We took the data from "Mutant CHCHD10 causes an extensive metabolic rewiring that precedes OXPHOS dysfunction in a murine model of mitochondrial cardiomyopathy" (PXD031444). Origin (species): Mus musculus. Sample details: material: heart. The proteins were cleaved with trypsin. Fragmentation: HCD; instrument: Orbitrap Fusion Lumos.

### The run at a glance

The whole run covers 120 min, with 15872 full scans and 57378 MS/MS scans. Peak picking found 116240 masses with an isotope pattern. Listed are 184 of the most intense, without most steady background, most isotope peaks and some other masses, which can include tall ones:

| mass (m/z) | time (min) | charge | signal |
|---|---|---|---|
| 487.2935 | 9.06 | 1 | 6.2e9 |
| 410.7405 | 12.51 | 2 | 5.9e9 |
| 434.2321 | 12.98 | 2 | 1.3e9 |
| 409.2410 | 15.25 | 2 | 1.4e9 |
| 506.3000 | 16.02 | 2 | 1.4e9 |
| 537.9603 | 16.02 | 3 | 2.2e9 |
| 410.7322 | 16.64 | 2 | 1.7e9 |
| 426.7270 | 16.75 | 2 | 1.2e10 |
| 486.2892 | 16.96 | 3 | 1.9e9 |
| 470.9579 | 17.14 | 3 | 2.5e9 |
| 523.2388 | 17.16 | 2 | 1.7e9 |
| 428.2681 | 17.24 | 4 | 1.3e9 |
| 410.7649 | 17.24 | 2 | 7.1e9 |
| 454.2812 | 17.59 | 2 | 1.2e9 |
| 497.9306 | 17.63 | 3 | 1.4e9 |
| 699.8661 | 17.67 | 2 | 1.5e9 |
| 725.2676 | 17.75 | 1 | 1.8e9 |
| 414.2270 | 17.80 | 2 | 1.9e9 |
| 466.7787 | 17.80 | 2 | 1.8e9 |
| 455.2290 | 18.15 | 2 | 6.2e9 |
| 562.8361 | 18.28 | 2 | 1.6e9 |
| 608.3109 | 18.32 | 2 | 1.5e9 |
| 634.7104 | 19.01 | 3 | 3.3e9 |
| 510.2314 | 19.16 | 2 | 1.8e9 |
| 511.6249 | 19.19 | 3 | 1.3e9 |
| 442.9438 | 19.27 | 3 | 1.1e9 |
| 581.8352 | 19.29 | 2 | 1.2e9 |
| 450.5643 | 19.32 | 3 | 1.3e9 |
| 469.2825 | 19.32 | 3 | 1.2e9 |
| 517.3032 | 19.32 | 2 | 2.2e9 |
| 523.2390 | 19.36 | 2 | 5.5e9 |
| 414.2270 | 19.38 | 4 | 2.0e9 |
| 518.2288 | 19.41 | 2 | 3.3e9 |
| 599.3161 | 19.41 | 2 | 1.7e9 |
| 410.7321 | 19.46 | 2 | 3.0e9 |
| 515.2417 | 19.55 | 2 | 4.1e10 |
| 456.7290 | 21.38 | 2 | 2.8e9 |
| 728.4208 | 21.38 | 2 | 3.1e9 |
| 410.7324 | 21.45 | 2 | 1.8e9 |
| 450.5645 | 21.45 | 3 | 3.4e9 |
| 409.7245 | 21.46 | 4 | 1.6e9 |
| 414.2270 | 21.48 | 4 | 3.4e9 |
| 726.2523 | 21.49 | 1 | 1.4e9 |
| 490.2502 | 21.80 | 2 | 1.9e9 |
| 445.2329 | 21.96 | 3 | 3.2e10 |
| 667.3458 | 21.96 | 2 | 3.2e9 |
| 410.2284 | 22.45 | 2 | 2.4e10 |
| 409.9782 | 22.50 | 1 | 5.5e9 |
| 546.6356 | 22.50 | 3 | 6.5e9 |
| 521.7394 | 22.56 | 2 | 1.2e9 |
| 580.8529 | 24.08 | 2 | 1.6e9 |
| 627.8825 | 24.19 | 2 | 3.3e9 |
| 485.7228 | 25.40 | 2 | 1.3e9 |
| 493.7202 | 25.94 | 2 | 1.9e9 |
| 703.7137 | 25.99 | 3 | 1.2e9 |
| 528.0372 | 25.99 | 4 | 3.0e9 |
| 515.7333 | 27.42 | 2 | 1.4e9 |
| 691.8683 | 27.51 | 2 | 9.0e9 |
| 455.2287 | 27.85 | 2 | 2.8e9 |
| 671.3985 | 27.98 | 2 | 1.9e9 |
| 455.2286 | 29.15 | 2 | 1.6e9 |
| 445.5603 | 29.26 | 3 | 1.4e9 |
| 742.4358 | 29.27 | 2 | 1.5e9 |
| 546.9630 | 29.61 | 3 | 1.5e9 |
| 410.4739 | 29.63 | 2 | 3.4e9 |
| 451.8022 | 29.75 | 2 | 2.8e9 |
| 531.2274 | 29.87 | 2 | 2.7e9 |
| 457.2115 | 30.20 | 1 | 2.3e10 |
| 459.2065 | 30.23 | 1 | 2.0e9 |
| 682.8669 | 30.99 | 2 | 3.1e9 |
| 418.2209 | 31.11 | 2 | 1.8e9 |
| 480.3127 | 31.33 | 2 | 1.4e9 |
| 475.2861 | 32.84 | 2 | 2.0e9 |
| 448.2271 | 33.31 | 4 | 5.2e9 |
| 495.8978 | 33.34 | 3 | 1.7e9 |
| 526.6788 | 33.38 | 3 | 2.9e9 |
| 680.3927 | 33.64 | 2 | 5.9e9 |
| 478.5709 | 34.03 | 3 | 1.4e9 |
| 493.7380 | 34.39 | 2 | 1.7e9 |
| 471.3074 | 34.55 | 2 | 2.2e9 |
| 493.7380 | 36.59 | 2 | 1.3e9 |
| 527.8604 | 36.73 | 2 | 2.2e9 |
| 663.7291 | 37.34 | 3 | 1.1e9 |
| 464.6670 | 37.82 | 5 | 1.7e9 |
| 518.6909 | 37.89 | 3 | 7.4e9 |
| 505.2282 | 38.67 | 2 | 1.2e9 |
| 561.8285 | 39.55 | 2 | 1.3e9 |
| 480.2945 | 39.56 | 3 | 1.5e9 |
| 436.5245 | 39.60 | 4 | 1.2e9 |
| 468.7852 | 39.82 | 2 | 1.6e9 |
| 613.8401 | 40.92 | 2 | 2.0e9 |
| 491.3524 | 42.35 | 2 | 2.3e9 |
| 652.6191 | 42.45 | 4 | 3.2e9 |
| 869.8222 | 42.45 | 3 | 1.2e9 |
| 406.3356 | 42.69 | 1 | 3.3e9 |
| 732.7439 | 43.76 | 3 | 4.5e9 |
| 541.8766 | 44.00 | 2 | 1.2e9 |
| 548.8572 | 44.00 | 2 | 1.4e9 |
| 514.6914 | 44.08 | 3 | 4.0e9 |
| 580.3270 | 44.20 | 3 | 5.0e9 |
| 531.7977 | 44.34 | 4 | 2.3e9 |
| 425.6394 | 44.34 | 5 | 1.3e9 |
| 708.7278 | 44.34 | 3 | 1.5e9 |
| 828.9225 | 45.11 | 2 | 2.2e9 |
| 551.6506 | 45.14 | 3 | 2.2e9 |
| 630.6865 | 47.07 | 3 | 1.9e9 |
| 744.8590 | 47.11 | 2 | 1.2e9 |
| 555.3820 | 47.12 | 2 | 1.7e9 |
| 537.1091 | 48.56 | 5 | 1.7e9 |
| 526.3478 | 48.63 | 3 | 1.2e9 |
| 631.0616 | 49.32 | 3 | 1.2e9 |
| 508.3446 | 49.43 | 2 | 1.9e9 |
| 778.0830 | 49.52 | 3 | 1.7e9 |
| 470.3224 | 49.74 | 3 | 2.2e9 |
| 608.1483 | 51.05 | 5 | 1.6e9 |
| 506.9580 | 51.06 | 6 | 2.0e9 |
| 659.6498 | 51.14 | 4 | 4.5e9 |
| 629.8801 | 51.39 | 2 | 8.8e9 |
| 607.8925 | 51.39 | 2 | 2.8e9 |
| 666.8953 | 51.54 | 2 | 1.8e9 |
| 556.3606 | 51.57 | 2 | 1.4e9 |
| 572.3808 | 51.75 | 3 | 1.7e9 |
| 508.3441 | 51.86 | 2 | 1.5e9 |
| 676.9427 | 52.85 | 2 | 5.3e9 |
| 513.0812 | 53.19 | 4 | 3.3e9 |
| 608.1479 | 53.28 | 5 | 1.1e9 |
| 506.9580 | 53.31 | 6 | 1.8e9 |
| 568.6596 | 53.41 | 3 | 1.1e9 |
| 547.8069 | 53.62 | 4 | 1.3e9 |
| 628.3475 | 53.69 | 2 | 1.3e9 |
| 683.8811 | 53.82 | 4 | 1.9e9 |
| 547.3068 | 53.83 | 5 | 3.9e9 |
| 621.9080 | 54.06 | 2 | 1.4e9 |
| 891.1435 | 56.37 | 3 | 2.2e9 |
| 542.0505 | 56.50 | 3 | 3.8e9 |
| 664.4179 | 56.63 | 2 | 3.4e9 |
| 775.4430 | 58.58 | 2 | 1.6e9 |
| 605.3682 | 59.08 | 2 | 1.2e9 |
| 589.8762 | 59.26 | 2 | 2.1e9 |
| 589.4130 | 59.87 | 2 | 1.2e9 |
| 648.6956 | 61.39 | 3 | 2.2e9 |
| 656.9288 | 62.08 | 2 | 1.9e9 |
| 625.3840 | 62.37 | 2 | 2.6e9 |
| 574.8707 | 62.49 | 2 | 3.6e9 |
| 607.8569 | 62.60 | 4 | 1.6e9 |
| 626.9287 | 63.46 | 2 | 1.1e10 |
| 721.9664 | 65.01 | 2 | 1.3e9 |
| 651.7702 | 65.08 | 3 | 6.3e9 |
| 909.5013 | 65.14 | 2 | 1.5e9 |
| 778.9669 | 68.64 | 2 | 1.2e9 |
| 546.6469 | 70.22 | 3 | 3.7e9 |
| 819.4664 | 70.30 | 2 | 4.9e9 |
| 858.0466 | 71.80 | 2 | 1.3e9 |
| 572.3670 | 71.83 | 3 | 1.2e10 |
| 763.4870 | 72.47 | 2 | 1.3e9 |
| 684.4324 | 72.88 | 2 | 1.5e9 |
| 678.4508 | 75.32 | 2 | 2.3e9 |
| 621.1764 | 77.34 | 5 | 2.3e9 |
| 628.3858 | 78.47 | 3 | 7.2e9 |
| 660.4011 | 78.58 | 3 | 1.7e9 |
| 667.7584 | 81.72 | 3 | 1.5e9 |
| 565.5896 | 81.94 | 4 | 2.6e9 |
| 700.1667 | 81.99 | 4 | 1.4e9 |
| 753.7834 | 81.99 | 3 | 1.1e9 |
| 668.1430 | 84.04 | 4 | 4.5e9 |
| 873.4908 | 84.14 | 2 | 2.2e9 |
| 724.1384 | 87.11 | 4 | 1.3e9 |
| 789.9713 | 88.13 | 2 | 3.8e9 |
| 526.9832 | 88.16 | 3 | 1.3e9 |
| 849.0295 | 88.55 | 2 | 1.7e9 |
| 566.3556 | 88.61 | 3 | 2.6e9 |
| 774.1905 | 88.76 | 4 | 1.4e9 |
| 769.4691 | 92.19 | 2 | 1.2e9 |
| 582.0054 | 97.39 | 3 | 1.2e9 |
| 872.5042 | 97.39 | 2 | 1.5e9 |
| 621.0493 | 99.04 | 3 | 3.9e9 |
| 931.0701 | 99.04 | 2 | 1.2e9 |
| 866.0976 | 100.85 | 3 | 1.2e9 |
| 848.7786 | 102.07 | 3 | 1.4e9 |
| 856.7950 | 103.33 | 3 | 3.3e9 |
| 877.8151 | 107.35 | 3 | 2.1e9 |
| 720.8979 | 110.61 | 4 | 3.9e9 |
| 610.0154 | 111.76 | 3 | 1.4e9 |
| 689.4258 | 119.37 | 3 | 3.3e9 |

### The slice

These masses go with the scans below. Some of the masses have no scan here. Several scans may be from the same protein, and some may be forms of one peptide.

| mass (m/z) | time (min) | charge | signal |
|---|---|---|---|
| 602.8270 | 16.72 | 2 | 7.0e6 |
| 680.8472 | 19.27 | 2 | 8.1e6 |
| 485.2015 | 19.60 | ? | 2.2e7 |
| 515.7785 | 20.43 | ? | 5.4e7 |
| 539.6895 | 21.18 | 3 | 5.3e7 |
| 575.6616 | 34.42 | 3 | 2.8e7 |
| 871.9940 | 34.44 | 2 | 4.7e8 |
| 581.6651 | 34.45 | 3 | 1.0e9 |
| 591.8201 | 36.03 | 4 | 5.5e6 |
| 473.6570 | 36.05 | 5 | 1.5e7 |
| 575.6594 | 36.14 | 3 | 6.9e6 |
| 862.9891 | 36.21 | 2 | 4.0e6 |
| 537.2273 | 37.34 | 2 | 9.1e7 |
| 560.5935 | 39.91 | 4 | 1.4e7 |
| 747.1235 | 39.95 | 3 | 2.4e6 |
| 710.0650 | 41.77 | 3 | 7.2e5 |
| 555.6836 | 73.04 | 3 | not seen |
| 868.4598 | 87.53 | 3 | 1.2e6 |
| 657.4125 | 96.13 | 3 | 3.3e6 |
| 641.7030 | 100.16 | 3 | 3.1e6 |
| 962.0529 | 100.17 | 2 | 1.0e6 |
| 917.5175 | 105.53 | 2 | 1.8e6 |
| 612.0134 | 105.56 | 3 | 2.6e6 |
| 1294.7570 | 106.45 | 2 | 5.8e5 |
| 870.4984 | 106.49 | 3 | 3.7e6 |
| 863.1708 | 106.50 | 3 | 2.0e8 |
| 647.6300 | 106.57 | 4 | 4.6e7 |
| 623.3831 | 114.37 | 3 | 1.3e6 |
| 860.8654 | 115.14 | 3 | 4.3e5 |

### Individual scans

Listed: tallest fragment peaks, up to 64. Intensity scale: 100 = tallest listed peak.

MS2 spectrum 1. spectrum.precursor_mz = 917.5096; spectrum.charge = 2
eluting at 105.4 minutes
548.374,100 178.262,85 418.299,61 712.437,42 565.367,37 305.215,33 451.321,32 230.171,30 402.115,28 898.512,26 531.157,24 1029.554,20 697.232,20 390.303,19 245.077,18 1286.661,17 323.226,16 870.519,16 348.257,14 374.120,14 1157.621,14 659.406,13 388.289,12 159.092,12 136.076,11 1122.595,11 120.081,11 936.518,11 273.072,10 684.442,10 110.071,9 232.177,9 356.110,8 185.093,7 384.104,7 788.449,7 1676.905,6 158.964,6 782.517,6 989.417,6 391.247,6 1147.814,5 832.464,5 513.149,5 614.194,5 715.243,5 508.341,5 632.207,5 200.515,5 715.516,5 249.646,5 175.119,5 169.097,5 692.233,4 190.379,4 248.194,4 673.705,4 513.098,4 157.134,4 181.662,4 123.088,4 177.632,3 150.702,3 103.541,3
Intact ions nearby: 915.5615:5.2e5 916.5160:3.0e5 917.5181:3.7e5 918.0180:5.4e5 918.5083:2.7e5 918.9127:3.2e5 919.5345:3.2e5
Annotated peaks:
m/z 548.374: y2
m/z 418.299: b1
m/z 712.437: b3
m/z 565.367: b2
m/z 305.215: whole tag
m/z 451.321: y1
m/z 898.512: b4
m/z 1029.554: b5
m/z 390.303: a1
m/z 1286.661: b7
m/z 870.519: a4
m/z 1157.621: b6
m/z 659.406: y3-H2O
m/z 159.092: imm W
m/z 1122.595: y6
m/z 120.081: imm F
m/z 936.518: y5
m/z 684.442: a3
m/z 788.449: y4-NH3
Call: [TMTpro]-LFFWMQEPK[TMTpro]
Probability: 90%

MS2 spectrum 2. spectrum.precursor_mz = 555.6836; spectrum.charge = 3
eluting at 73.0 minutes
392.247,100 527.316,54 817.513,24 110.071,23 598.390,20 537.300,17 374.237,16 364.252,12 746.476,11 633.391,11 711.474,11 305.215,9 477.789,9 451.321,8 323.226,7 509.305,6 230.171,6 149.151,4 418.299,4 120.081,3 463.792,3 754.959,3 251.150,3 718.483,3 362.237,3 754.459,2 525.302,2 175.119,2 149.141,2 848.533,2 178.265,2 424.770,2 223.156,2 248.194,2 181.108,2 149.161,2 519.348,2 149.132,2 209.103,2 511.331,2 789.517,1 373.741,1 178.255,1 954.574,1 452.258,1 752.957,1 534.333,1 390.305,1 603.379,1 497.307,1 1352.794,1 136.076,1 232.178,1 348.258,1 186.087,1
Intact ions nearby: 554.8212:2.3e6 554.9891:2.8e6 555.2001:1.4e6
Annotated peaks:
m/z 817.513: b6
m/z 110.071: imm H
m/z 598.390: y2
m/z 746.476: b5
m/z 633.391: b4
m/z 711.474: y3
m/z 305.215: whole tag
m/z 477.789: b7++
m/z 451.321: y1
m/z 418.299: b1
m/z 120.081: imm F
m/z 718.483: a5
m/z 848.533: y4
m/z 424.770: y4++
m/z 519.348: b2
m/z 789.517: a6
m/z 954.574: b7
m/z 534.333: b8++
m/z 390.305: a1
Call: [TMTpro]-LTGGIAHLFK[TMTpro]
Probability: 99%

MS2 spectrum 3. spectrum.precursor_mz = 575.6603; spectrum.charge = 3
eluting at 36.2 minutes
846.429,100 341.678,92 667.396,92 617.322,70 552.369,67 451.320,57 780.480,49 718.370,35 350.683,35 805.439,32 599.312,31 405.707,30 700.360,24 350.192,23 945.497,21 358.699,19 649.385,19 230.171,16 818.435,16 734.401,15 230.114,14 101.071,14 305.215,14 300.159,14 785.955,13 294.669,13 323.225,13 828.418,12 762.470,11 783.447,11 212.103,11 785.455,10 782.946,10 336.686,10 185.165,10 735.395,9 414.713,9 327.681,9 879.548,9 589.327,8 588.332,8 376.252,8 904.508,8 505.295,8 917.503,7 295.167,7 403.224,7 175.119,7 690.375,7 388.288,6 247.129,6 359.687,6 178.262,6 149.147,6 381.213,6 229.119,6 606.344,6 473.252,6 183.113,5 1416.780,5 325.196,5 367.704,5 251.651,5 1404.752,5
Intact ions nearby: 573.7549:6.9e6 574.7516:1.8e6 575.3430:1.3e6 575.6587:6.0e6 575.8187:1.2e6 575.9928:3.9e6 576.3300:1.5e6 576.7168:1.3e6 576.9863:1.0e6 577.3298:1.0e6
Annotated peaks:
m/z 846.429: b6
m/z 667.396: y3
m/z 617.322: b4
m/z 552.369: y2
m/z 451.320: y1
m/z 780.480: y4
m/z 718.370: b5
m/z 599.312: b4-H2O
m/z 700.360: b5-H2O
m/z 945.497: b7
m/z 649.385: y3-H2O
m/z 818.435: a6
m/z 230.114: internal TQ
m/z 101.071: imm Q
m/z 305.215: whole tag
m/z 828.418: b6-H2O
m/z 762.470: y4-H2O
m/z 212.103: internal TQ-H2O
m/z 879.548: y5
m/z 589.327: a4
m/z 376.252: b1
m/z 917.503: a7
m/z 690.375: a5
m/z 229.119: internal ID
m/z 325.196: y3-H2O++
Call: [TMTpro]-AD[Dehydrated]GSTQVIDTK[TMTpro]
Probability: 60%
Other candidates: [TMTpro]-ADGS[Dehydrated]TQVIDTK[TMTpro] 30%

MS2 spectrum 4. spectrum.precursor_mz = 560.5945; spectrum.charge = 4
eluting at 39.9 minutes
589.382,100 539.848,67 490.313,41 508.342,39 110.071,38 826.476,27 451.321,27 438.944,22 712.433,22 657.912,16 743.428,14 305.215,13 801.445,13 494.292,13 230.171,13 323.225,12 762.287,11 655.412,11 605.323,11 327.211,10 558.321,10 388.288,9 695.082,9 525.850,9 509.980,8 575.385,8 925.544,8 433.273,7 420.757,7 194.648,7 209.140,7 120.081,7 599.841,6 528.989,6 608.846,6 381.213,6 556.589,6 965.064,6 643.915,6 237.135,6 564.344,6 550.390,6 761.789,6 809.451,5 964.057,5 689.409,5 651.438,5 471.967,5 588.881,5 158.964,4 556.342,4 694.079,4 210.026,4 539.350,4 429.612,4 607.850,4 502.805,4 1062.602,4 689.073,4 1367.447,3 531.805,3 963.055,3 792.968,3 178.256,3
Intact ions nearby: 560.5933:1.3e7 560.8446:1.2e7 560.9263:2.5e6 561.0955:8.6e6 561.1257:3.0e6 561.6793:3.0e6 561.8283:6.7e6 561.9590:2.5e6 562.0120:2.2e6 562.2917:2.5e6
Annotated peaks:
m/z 589.382: b5++
m/z 539.848: b4++
m/z 490.313: b3++
m/z 508.342: y2
m/z 110.071: imm H
m/z 826.476: y5
m/z 451.321: y1
m/z 438.944: b6+++
m/z 712.433: y4
m/z 657.912: b6++
m/z 305.215: whole tag
m/z 655.412: y3
m/z 509.980: b8+++
m/z 925.544: y6
m/z 433.273: b1
m/z 209.140: internal VH-CO
m/z 120.081: imm F
m/z 528.989: b9+++
m/z 556.589: precursor-NH3++++ M+1
m/z 237.135: internal VH
m/z 809.451: y5-NH3
m/z 471.967: b7+++
m/z 556.342: precursor-NH3++++
m/z 1062.602: y7
m/z 531.805: y7++
Call: [TMTpro]-QNK[TMTpro]VVHVNGFGK[TMTpro]
Probability: 99%

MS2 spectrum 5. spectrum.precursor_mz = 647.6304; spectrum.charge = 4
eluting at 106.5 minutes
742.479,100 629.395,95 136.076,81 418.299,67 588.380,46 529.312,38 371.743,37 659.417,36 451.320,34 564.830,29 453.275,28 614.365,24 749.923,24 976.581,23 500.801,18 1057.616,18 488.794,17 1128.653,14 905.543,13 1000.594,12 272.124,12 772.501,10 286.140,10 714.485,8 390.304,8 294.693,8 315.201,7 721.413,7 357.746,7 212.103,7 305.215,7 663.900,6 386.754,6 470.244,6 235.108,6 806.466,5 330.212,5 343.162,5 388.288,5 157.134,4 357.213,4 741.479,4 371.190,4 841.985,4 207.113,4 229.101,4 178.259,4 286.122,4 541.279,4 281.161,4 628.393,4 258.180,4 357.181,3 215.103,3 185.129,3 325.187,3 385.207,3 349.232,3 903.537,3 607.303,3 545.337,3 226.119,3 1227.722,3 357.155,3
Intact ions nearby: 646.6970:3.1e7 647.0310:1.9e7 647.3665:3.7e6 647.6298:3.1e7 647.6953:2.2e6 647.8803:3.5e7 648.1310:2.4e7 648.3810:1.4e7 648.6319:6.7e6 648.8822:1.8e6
Annotated peaks:
m/z 742.479: b4
m/z 629.395: b3
m/z 136.076: imm Y
m/z 418.299: b1
m/z 588.380: y2
m/z 529.312: y7++
m/z 659.417: y3
m/z 451.320: y1
m/z 564.830: y8++
m/z 614.365: y9++
m/z 749.923: y12++
m/z 976.581: b6
m/z 500.801: y6++
m/z 1057.616: y7
m/z 1128.653: y8
m/z 905.543: b5
m/z 1000.594: y6
m/z 272.124: internal GDV
m/z 772.501: y4
m/z 286.140: internal IGD
m/z 714.485: a4
m/z 390.304: a1
m/z 294.693: y2++
m/z 721.413: y11++
m/z 212.103: internal PN
m/z 305.215: whole tag
m/z 663.900: y10++
m/z 386.754: y4++
m/z 235.108: internal YA
m/z 806.466: y13++
m/z 330.212: y3++
m/z 157.134: internal AI-CO
m/z 371.190: internal GDVV
m/z 841.985: y14++
m/z 207.113: internal YA-CO
m/z 229.101: internal PM
m/z 286.122: internal GPM
m/z 215.103: internal DV
m/z 185.129: internal AI
m/z 325.187: internal PNI
m/z 385.207: internal IGDV
m/z 903.537: y5
m/z 226.119: internal AGP
m/z 1227.722: y9
Call: [TMTpro]-IPNIYAIGDVVAGPMLAHK[TMTpro]
Probability: 99%

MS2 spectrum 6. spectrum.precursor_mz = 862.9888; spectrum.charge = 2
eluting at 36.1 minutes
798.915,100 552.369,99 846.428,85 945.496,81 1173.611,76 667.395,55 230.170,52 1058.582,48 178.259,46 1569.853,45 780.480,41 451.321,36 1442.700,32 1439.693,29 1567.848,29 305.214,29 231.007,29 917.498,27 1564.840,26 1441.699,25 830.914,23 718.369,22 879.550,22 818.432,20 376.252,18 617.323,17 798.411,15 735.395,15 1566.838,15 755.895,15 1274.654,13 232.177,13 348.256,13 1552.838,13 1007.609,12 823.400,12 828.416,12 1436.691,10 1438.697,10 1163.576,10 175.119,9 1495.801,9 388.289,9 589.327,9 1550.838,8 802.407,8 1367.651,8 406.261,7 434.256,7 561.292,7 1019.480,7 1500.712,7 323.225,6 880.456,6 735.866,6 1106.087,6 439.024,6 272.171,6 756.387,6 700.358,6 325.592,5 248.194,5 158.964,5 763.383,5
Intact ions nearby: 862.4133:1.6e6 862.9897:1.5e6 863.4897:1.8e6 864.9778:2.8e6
Annotated peaks:
m/z 552.369: y2
m/z 846.428: b6
m/z 945.496: b7
m/z 1173.611: b9
m/z 667.395: y3
m/z 1058.582: b8
m/z 780.480: y4
m/z 451.321: y1
m/z 305.214: whole tag
m/z 917.498: a7
m/z 718.369: b5
m/z 879.550: y5
m/z 818.432: a6
m/z 376.252: b1
m/z 617.323: b4
m/z 1274.654: b10
m/z 348.256: a1
m/z 1007.609: y6
m/z 828.416: b6-H2O
m/z 589.327: a4
m/z 700.358: b5-H2O
Call: [TMTpro]-AD[Dehydrated]GSTQVIDTK[TMTpro]
Probability: 55%
Other candidates: [TMTpro]-ADGS[Dehydrated]TQVIDTK[TMTpro] 25%; [TMTpro]-ADGST[Dehydrated]QVIDTK[TMTpro] 10%

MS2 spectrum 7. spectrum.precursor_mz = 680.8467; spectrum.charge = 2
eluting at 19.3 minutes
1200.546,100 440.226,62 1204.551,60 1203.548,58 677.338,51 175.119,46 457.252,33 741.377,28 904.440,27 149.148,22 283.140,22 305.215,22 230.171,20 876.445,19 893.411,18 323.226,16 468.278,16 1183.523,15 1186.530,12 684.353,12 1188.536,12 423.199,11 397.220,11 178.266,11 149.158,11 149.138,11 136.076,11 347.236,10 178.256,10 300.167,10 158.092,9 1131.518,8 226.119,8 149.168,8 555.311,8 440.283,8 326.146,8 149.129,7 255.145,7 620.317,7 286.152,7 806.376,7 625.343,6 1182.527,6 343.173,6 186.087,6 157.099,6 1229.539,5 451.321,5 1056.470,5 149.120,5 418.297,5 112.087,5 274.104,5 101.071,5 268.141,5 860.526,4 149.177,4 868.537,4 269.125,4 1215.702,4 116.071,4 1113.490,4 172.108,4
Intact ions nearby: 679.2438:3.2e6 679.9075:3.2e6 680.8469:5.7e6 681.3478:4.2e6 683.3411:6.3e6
Annotated peaks:
m/z 440.226: y4-NH3
m/z 677.338: y6
m/z 175.119: y1
m/z 457.252: y4
m/z 741.377: b4
m/z 904.440: b5
m/z 283.140: internal PGQ
m/z 305.215: whole tag
m/z 876.445: a5
m/z 893.411: y8
m/z 468.278: b1
m/z 684.353: b3
m/z 136.076: imm Y
m/z 158.092: y1-NH3
m/z 555.311: b2
m/z 440.283: a1
m/z 620.317: y5
m/z 286.152: y2-NH3
m/z 806.376: y7
m/z 343.173: y3-NH3
m/z 112.087: imm R-NH3
m/z 274.104: internal SEG
m/z 101.071: imm Q
Call: [TMTpro]-YSEGYPGQR
Probability: 99%

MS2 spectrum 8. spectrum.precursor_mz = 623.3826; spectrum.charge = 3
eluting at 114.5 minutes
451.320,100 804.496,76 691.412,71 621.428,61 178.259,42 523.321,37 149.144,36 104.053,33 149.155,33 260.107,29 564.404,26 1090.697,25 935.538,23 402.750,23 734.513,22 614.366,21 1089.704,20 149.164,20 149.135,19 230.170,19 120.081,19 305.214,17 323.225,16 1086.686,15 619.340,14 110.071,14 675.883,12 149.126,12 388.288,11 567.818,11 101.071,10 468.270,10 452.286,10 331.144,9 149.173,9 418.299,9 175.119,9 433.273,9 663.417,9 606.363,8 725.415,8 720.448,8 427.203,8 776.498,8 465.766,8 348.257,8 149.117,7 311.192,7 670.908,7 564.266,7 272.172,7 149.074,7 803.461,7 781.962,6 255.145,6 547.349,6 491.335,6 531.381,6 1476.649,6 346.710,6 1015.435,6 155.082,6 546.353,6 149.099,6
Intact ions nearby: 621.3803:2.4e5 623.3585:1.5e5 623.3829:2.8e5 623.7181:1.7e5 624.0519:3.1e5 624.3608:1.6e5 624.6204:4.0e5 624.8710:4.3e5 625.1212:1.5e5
Annotated peaks:
m/z 451.320: y1
m/z 804.496: b5
m/z 691.412: b4
m/z 621.428: y3
m/z 523.321: b2
m/z 104.053: imm M
m/z 260.107: internal MQ
m/z 564.404: y2
m/z 935.538: b6
m/z 734.513: y4
m/z 120.081: imm F
m/z 305.214: whole tag
m/z 101.071: imm Q
m/z 452.286: b1
m/z 331.144: internal MQA
m/z 663.417: a4
m/z 776.498: a5
Call: [TMTpro]-FAPAIMQALGIK[TMTpro]
Probability: 99%

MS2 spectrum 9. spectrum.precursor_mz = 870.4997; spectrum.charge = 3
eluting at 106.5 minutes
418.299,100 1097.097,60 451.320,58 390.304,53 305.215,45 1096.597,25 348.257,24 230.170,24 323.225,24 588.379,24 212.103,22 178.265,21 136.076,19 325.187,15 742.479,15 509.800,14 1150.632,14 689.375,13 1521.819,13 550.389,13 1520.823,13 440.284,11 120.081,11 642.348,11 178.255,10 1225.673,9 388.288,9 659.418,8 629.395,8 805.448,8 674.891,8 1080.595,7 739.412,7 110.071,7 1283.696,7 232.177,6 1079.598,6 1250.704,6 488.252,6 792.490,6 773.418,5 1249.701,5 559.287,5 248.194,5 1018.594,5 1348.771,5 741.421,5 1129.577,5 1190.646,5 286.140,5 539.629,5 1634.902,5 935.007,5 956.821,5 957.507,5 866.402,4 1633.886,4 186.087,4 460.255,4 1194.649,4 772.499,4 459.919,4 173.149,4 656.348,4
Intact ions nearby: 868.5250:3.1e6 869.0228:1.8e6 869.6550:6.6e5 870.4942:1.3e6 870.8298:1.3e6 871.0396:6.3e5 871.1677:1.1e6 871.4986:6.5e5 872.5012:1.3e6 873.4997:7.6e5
Annotated peaks: none made
Call: no peptide assigned

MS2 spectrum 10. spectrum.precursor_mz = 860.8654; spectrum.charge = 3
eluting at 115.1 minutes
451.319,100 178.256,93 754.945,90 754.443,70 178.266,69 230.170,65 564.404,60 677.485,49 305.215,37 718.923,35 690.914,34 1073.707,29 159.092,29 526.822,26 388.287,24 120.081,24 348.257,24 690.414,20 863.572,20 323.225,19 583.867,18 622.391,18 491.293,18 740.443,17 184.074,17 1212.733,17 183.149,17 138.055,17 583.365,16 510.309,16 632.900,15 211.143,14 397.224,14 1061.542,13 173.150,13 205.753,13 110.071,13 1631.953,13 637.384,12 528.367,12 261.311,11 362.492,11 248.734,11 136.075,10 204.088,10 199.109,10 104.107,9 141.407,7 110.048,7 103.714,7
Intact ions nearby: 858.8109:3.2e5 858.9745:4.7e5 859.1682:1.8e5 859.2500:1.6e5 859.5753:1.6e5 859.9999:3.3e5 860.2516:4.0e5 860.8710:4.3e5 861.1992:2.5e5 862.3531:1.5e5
Annotated peaks:
m/z 451.319: y1
m/z 754.945: b8++ M+1
m/z 754.443: b8++
m/z 564.404: y2
m/z 677.485: y3
m/z 305.215: whole tag
m/z 718.923: b7++
m/z 690.914: b6++ M+1
m/z 1073.707: y6
m/z 159.092: imm W
m/z 526.822: b3++
m/z 690.414: b6++
m/z 863.572: y4
m/z 583.867: b4++ M+1
m/z 491.293: b1
m/z 583.365: b4++
m/z 510.309: internal PLWL
m/z 632.900: b5++
m/z 397.224: internal PLW
Call: [TMTpro]-WK[TMTpro]ELVDGAPLWLLK[TMTpro]
Probability: 99%

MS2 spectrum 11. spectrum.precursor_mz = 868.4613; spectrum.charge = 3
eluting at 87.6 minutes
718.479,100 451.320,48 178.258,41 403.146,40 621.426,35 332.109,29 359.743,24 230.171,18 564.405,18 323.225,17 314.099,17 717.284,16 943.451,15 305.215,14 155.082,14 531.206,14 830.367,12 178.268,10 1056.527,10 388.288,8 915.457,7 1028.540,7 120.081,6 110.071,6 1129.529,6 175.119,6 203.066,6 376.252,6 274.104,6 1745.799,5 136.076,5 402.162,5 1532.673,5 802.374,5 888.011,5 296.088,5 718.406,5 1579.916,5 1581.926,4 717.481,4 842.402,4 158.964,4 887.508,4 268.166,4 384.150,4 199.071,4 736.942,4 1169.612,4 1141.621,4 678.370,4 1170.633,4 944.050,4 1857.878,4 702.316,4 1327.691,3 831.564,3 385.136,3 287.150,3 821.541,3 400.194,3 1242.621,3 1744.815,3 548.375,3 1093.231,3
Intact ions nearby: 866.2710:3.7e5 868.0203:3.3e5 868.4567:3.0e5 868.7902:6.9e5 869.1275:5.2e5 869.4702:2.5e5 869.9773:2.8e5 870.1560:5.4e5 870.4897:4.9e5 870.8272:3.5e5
Annotated peaks:
m/z 718.479: y4
m/z 451.320: y1
m/z 403.146: b4
m/z 621.426: y3
m/z 332.109: b3
m/z 359.743: y4++
m/z 564.405: y2
m/z 314.099: b3-H2O
m/z 717.284: b6
m/z 943.451: b16++
m/z 305.215: whole tag
m/z 155.082: internal PG
m/z 531.206: b5
m/z 830.367: b7
m/z 203.066: internal SD
m/z 274.104: internal SDA
m/z 402.162: internal SDAQ
m/z 802.374: a7
m/z 888.011: y13++ M+1
m/z 887.508: y13++
m/z 268.166: internal IPG
m/z 199.071: b2-H2O
m/z 736.942: y10++
m/z 944.050: y14++
m/z 831.564: y5
m/z 385.136: b4-H2O
m/z 400.194: internal RDQ
Call: [Acetyl]-SSDAQWLTAEERDQLIPGLK[TMTpro]
Probability: 99%

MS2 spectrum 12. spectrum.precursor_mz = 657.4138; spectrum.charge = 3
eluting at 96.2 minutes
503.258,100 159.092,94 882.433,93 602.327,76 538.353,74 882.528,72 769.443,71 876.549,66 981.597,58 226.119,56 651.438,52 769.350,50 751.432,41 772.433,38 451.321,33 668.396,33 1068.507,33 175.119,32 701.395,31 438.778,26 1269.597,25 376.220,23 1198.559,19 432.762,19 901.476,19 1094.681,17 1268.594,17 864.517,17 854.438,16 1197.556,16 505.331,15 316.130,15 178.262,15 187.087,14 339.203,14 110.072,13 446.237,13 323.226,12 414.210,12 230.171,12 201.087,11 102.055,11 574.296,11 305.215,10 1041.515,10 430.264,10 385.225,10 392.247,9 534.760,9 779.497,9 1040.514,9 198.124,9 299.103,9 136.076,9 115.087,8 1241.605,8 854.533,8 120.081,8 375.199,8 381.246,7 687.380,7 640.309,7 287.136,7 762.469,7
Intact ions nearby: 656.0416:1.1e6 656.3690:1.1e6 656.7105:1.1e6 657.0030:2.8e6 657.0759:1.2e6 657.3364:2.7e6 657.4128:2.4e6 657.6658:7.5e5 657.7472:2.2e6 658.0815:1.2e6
Annotated peaks:
m/z 538.353: y2
m/z 882.528: b5
m/z 769.443: b4
m/z 876.549: y5
m/z 981.597: b6
m/z 651.438: y3
m/z 751.432: b4-H2O
m/z 451.321: y1
m/z 668.396: b3
m/z 438.778: y5++
m/z 1094.681: b7
m/z 864.517: b5-H2O
m/z 505.331: b2
m/z 339.203: internal LPQ
m/z 305.215: whole tag
m/z 430.264: y5-NH3++
m/z 392.247: b1
m/z 779.497: y4
m/z 136.076: imm Y
m/z 854.533: a5
m/z 381.246: y4-H2O++
m/z 762.469: y4-NH3
Call: [TMTpro]-SLYTLVLPQISK[TMTpro]
Probability: 99%

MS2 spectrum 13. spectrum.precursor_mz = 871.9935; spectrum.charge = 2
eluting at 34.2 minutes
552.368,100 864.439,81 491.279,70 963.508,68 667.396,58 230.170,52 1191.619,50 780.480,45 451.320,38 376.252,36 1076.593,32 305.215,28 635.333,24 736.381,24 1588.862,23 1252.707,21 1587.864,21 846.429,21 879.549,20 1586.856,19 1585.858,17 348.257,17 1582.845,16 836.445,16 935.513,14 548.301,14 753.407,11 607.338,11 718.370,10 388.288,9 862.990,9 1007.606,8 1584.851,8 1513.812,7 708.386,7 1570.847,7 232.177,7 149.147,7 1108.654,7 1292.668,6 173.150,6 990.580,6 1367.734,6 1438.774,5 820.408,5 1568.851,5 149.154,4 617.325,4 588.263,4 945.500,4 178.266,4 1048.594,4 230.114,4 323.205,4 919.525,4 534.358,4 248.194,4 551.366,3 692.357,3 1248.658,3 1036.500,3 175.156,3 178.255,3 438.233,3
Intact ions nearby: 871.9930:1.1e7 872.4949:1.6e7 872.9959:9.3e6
Annotated peaks:
m/z 552.368: y2
m/z 864.439: b6
m/z 491.279: b2
m/z 963.508: b7
m/z 667.396: y3
m/z 1191.619: b9
m/z 780.480: y4
m/z 451.320: y1
m/z 376.252: b1
m/z 1076.593: b8
m/z 305.215: whole tag
m/z 635.333: b4
m/z 736.381: b5
m/z 1252.707: y9
m/z 846.429: b6-H2O
m/z 879.549: y5
m/z 348.257: a1
m/z 836.445: a6
m/z 935.513: a7
m/z 548.301: b3
m/z 607.338: a4
m/z 718.370: b5-H2O
m/z 862.990: precursor-H2O++
m/z 1007.606: y6
m/z 708.386: a5
m/z 1108.654: y7
m/z 1292.668: b10
m/z 990.580: y6-NH3
m/z 1367.734: y10
m/z 617.325: b4-H2O
m/z 945.500: b7-H2O
m/z 1048.594: a8
m/z 230.114: internal TQ
m/z 534.358: y2-H2O
Call: [TMTpro]-ADGSTQVIDTK[TMTpro]
Probability: 99%

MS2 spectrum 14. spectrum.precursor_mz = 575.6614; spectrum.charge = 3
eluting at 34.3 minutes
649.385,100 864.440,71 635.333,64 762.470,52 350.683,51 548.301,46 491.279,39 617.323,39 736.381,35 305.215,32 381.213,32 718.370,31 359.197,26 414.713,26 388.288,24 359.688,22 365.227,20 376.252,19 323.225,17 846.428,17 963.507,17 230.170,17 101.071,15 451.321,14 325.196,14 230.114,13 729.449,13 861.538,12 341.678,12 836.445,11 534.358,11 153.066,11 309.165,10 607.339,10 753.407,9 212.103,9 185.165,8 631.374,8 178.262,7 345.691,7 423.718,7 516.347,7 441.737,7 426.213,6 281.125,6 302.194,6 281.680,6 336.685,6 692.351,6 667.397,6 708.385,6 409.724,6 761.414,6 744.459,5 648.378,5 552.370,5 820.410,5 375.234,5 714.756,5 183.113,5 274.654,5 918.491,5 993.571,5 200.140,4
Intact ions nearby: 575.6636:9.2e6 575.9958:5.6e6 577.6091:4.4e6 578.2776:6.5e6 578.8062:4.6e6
Annotated peaks: none made
Call: no confident match

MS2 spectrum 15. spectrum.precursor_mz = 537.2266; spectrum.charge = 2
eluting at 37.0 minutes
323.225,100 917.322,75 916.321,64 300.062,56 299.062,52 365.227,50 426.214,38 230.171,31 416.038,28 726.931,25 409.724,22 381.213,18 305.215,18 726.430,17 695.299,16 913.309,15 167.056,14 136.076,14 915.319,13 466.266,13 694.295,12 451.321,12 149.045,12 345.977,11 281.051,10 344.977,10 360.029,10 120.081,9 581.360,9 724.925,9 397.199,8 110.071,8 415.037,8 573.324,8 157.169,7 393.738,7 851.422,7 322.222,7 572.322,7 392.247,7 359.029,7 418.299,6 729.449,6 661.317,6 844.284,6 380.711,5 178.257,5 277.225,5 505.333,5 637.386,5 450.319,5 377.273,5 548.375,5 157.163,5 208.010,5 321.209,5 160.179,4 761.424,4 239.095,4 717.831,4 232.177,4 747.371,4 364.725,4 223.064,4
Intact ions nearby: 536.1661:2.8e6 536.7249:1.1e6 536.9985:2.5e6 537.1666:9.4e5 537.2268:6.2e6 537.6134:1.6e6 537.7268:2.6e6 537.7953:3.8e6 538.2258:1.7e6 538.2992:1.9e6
Annotated peaks: none made
Call: no confident match

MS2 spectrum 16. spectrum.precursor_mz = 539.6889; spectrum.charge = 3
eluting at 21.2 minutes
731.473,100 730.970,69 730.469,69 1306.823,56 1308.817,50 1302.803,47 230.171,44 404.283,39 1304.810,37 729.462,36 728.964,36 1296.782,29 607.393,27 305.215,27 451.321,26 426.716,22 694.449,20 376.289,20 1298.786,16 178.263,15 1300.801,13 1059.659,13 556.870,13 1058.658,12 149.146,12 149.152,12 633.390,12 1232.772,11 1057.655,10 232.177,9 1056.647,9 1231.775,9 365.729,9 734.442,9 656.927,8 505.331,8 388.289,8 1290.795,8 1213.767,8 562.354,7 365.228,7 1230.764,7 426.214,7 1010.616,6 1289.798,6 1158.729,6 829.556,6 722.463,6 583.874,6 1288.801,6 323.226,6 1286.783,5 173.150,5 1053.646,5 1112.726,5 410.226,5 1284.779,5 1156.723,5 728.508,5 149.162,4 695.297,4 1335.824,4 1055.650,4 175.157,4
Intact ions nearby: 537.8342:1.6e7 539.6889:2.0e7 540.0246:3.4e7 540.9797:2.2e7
Annotated peaks:
m/z 404.283: b1
m/z 607.393: y6++
m/z 305.215: whole tag
m/z 451.321: y1
m/z 376.289: a1
m/z 556.870: y5++
m/z 633.390: b4
m/z 734.442: b5
m/z 505.331: b2
m/z 1213.767: y6
m/z 562.354: b3
m/z 583.874: b6++
m/z 1112.726: y5
Call: [TMTpro]-VTGATK[TMTpro]K[TMTpro]
Probability: 99%

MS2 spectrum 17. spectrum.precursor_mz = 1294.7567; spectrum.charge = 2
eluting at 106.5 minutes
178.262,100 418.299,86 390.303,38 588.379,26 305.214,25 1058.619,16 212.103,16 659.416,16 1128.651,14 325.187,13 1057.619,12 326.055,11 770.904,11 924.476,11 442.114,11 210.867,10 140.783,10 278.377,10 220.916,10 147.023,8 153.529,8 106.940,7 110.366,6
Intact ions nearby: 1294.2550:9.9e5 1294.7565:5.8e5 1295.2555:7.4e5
Annotated peaks:
m/z 418.299: b1
m/z 390.303: a1
m/z 588.379: y2
m/z 305.214: whole tag
m/z 1058.619: y7 M+1
m/z 212.103: internal PN
m/z 659.416: y3
m/z 1128.651: y8
m/z 325.187: internal PNI
m/z 1057.619: y7
Call: [TMTpro]-IPNIYAIGDVVAGPMLAHK[TMTpro] isolated at M+1
Probability: 90%

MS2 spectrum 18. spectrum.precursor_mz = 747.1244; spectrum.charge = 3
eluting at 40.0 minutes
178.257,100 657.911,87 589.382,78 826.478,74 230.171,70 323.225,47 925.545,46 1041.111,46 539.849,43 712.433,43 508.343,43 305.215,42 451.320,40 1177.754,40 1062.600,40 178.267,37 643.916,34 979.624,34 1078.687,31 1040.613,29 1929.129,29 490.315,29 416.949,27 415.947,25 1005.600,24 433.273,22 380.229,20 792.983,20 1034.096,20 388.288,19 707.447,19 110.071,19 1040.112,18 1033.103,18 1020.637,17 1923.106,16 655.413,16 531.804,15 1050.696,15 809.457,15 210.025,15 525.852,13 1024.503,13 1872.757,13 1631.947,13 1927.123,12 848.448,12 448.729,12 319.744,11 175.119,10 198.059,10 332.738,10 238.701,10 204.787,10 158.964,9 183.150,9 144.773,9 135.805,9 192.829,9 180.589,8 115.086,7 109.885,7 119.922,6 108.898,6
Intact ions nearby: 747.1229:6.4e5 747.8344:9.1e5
The same neutral mass as scan 4, at another charge and at about the same time. Shared peaks include scan 4's y1, y2, y3, y4, y5, y6, y7 and y7++.
Annotated peaks:
m/z 657.911: b6++
m/z 589.382: b5++
m/z 826.478: y5
m/z 925.545: y6
m/z 539.849: b4++
m/z 712.433: y4
m/z 508.343: y2
m/z 305.215: whole tag
m/z 451.320: y1
m/z 1177.754: b5
m/z 1062.600: y7
m/z 979.624: b3
m/z 1078.687: b4
m/z 490.315: b3++
m/z 433.273: b1
m/z 792.983: b9++
m/z 707.447: b7++
m/z 110.071: imm H
m/z 655.413: y3
m/z 531.804: y7++
m/z 1050.696: a4
m/z 809.457: y5-NH3
Call: [TMTpro]-QNK[TMTpro]VVHVNGFGK[TMTpro]
Probability: 99%

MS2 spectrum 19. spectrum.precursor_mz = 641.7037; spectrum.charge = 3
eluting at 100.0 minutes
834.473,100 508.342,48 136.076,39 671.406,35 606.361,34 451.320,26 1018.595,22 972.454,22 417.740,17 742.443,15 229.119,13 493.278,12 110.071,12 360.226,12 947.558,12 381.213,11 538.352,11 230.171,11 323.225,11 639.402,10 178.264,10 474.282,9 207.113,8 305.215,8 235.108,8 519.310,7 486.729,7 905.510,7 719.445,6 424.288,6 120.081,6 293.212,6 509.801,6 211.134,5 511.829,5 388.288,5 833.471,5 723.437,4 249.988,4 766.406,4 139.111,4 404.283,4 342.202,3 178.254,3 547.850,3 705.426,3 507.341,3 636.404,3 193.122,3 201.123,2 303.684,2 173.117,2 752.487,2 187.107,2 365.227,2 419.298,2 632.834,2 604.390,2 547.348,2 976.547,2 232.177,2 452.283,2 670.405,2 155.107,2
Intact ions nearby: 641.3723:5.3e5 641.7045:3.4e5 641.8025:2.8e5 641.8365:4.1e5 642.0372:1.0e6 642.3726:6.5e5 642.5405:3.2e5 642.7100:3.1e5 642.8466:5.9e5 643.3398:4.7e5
Annotated peaks:
m/z 834.473: b5
m/z 508.342: y2
m/z 136.076: imm Y
m/z 671.406: y3
m/z 606.361: b3
m/z 451.320: y1
m/z 1018.595: b7
m/z 742.443: y4
m/z 229.119: internal LD
m/z 493.278: b2
m/z 947.558: b6
m/z 207.113: internal AY-CO
m/z 305.215: whole tag
m/z 235.108: internal AY
m/z 905.510: y5
m/z 719.445: b4
m/z 342.202: internal LLD
m/z 201.123: internal LD-CO
m/z 976.547: y6
Call: [TMTpro]-GMLLDLAYAYGK[TMTpro]
Probability: 99%

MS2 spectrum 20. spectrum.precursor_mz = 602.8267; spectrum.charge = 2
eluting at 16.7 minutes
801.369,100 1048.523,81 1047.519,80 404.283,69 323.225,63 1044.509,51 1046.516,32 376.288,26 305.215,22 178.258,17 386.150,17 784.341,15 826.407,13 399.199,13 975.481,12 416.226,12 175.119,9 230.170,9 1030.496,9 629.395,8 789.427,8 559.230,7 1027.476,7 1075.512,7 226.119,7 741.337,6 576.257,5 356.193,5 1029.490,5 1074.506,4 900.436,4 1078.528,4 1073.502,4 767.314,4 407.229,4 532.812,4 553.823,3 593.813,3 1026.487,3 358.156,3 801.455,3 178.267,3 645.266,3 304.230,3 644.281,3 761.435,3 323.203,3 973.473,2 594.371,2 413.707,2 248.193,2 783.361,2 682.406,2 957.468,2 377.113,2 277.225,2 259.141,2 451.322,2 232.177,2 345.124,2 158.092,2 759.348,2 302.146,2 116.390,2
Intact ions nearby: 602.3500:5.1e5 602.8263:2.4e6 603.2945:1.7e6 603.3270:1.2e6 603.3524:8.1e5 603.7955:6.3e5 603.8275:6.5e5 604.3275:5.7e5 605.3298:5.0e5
Annotated peaks:
m/z 801.369: y7
m/z 404.283: b1
m/z 376.288: a1
m/z 305.215: whole tag
m/z 386.150: internal PQC[Carbamidomethyl]
m/z 784.341: y7-NH3
m/z 399.199: y4-NH3
m/z 416.226: y4
m/z 175.119: y1
m/z 629.395: b3
m/z 789.427: b4
m/z 559.230: y5-NH3
m/z 576.257: y5
m/z 761.435: a4
m/z 783.361: y7-H2O
m/z 345.124: internal C[Carbamidomethyl]PS
m/z 158.092: y1-NH3
m/z 302.146: y3-NH3
Call: [TMTpro]-VPQC[Carbamidomethyl]PSGR
Probability: 95%

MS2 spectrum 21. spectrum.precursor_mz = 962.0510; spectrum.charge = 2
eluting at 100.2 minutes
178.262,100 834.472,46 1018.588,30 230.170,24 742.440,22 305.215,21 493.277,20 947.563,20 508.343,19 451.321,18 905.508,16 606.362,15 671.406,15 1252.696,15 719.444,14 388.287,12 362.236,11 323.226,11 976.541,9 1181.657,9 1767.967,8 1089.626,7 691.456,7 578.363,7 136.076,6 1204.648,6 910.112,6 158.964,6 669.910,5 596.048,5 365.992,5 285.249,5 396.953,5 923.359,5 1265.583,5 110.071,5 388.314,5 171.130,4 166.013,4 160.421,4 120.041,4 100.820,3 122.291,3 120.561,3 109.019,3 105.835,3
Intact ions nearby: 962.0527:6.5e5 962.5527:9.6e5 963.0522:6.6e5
Same neutral mass as scan 19, in a different charge state and at about the same time. Recurring here: scan 19's b6, b7, y1, y2, y3, y4, y5 and y6.
Annotated peaks:
m/z 834.472: b5
m/z 1018.588: b7
m/z 742.440: y4
m/z 305.215: whole tag
m/z 493.277: b2
m/z 947.563: b6
m/z 508.343: y2
m/z 451.321: y1
m/z 905.508: y5
m/z 606.362: b3
m/z 671.406: y3
m/z 1252.696: b9
m/z 719.444: b4
m/z 362.236: b1
m/z 976.541: y6
m/z 1181.657: b8
m/z 1089.626: y7
m/z 578.363: a3
m/z 136.076: imm Y
m/z 1204.648: y8
Call: [TMTpro]-GMLLDLAYAYGK[TMTpro]
Probability: 99%

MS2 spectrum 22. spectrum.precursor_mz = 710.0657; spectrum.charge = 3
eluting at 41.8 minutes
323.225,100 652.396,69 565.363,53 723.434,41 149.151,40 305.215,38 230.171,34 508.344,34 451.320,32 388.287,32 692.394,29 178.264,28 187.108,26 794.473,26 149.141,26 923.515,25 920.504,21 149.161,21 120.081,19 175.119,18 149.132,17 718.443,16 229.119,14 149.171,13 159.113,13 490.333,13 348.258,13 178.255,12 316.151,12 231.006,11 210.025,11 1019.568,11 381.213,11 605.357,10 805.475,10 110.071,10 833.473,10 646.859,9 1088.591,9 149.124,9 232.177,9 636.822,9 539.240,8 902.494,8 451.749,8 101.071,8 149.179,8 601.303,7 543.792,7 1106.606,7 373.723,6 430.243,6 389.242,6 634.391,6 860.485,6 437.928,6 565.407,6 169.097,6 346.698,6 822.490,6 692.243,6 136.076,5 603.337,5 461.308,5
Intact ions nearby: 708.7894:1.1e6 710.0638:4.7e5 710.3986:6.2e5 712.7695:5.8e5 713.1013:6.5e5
Annotated peaks:
m/z 652.396: y4
m/z 565.363: y3
m/z 723.434: y5
m/z 305.215: whole tag
m/z 508.344: y2
m/z 451.320: y1
m/z 692.394: b4
m/z 794.473: y6
m/z 923.515: y7
m/z 920.504: b6
m/z 718.443: internal DGK[TMTpro]I
m/z 490.333: y2-H2O
m/z 316.151: internal SVE
m/z 1019.568: b7
m/z 605.357: internal DGK[TMTpro]
m/z 805.475: b5
m/z 1088.591: b8-H2O
m/z 902.494: b6-H2O
m/z 451.749: b6-H2O++
m/z 1106.606: b8
m/z 634.391: y4-H2O
m/z 346.698: b4++
m/z 603.337: b9++
Call: SDGK[TMTpro]IDVSVEAASGGK[TMTpro]
Probability: 99%

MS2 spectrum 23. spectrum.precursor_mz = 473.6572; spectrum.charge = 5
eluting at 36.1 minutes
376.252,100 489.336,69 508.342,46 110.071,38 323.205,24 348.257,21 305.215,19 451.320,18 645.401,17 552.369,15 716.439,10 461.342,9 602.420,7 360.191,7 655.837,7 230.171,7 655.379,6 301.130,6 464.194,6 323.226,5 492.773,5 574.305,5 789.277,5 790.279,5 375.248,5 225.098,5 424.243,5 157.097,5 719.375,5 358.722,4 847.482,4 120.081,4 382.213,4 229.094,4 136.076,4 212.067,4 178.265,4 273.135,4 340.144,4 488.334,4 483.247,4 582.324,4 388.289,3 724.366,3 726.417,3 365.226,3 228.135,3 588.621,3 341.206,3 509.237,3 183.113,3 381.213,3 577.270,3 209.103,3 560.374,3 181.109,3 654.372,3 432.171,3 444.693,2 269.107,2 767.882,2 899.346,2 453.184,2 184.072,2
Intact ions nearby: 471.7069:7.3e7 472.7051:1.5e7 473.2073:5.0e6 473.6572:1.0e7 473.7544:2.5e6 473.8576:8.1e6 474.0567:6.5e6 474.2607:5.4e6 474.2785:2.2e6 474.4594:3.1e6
Annotated peaks:
m/z 376.252: b1
m/z 489.336: b2
m/z 508.342: y2
m/z 110.071: imm H
m/z 323.205: y3++
m/z 348.257: a1
m/z 305.215: whole tag
m/z 451.320: y1
m/z 645.401: y3
m/z 716.439: y4
m/z 461.342: a2
m/z 602.420: b3
m/z 655.837: y8++
m/z 301.130: internal HY
m/z 464.194: internal HYY
m/z 492.773: y6++
m/z 574.305: y7++
m/z 225.098: internal SH
m/z 424.243: y5++
m/z 358.722: y4++
m/z 847.482: y5
m/z 229.094: internal NN
m/z 136.076: imm Y
m/z 273.135: internal HY-CO
m/z 340.144: internal HMA
m/z 483.247: y9+++
m/z 724.366: y9++
m/z 228.135: internal LN
m/z 209.103: internal AH
m/z 181.109: internal AH-CO
m/z 432.171: internal YHM
m/z 269.107: internal HM
m/z 767.882: y10++
m/z 453.184: internal NNSH
Call: [TMTpro]-ALLNNSHYYHMAHGK[TMTpro]
Probability: 99%

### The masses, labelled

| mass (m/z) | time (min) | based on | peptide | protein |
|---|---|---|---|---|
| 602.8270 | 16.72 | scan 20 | [TMTpro]-VPQC[Carbamidomethyl]PSGR | Adrm1 |
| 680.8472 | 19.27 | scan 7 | [TMTpro]-YSEGYPGQR | Shmt1 |
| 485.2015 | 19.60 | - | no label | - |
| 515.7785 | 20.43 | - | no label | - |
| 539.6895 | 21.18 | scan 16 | [TMTpro]-VTGATK[TMTpro]K[TMTpro] | Dld |
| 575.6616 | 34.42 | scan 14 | no label | - |
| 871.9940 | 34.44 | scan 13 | [TMTpro]-ADGSTQVIDTK[TMTpro] | Dld |
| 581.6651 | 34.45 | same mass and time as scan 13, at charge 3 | [TMTpro]-ADGSTQVIDTK[TMTpro] | Dld |
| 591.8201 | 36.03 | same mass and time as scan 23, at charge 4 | [TMTpro]-ALLNNSHYYHMAHGK[TMTpro] | Dld |
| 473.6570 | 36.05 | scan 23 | [TMTpro]-ALLNNSHYYHMAHGK[TMTpro] | Dld |
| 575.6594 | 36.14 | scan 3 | [TMTpro]-AD[Dehydrated]GSTQVIDTK[TMTpro] (site uncertain) | Dld |
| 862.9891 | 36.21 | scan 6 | [TMTpro]-AD[Dehydrated]GSTQVIDTK[TMTpro] (site uncertain) | Dld |
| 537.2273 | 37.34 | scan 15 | no label | - |
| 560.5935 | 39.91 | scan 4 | [TMTpro]-QNK[TMTpro]VVHVNGFGK[TMTpro] | Dld |
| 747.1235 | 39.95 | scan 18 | [TMTpro]-QNK[TMTpro]VVHVNGFGK[TMTpro] | Dld |
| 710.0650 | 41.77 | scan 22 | SDGK[TMTpro]IDVSVEAASGGK[TMTpro] | Dld |
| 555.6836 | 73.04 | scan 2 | [TMTpro]-LTGGIAHLFK[TMTpro] | Dld |
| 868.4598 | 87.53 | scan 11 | [Acetyl]-SSDAQWLTAEERDQLIPGLK[TMTpro] | Pcbd2 |
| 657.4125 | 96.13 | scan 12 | [TMTpro]-SLYTLVLPQISK[TMTpro] | Tbrg4 |
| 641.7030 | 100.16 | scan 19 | [TMTpro]-GMLLDLAYAYGK[TMTpro] | Tbrg4 |
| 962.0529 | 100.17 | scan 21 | [TMTpro]-GMLLDLAYAYGK[TMTpro] | Tbrg4 |
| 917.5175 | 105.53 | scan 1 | [TMTpro]-LFFWMQEPK[TMTpro] | Adrm1 |
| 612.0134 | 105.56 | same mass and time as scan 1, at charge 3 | [TMTpro]-LFFWMQEPK[TMTpro] | Adrm1 |
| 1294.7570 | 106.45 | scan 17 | [TMTpro]-IPNIYAIGDVVAGPMLAHK[TMTpro] isolated at M+1 | Dld |
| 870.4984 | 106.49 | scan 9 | no label | - |
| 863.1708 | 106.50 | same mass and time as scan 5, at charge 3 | [TMTpro]-IPNIYAIGDVVAGPMLAHK[TMTpro] | Dld |
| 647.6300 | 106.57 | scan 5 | [TMTpro]-IPNIYAIGDVVAGPMLAHK[TMTpro] | Dld |
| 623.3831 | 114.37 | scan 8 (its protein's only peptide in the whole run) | [TMTpro]-FAPAIMQALGIK[TMTpro] | Thnsl1 (rests on one peptide) |
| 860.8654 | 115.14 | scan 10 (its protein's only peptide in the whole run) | [TMTpro]-WK[TMTpro]ELVDGAPLWLLK[TMTpro] | Fbxo2 (rests on one peptide) |

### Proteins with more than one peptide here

- Scans 1 and 20: 2 peptides of Proteasomal ubiquitin receptor ADRM1 (Adrm1, Q9JKV1). These scans cover residues 85-92 and 105-113 of its 407 residues.
- Scans 2, 3, 4, 5, 6, 13, 16, 17, 18, 22 and 23: 7 peptides of Dihydrolipoyl dehydrogenase, mitochondrial (Dld, O08749). These scans cover residues 90-104, 134-155, 167-177, 278-300 and 347-365 of its 509 residues.
- Scans 12, 19 and 21: 2 peptides of FAST kinase domain-containing protein 4 (Tbrg4, Q91YM4). These scans cover residues 150-161 and 291-302 of its 630 residues.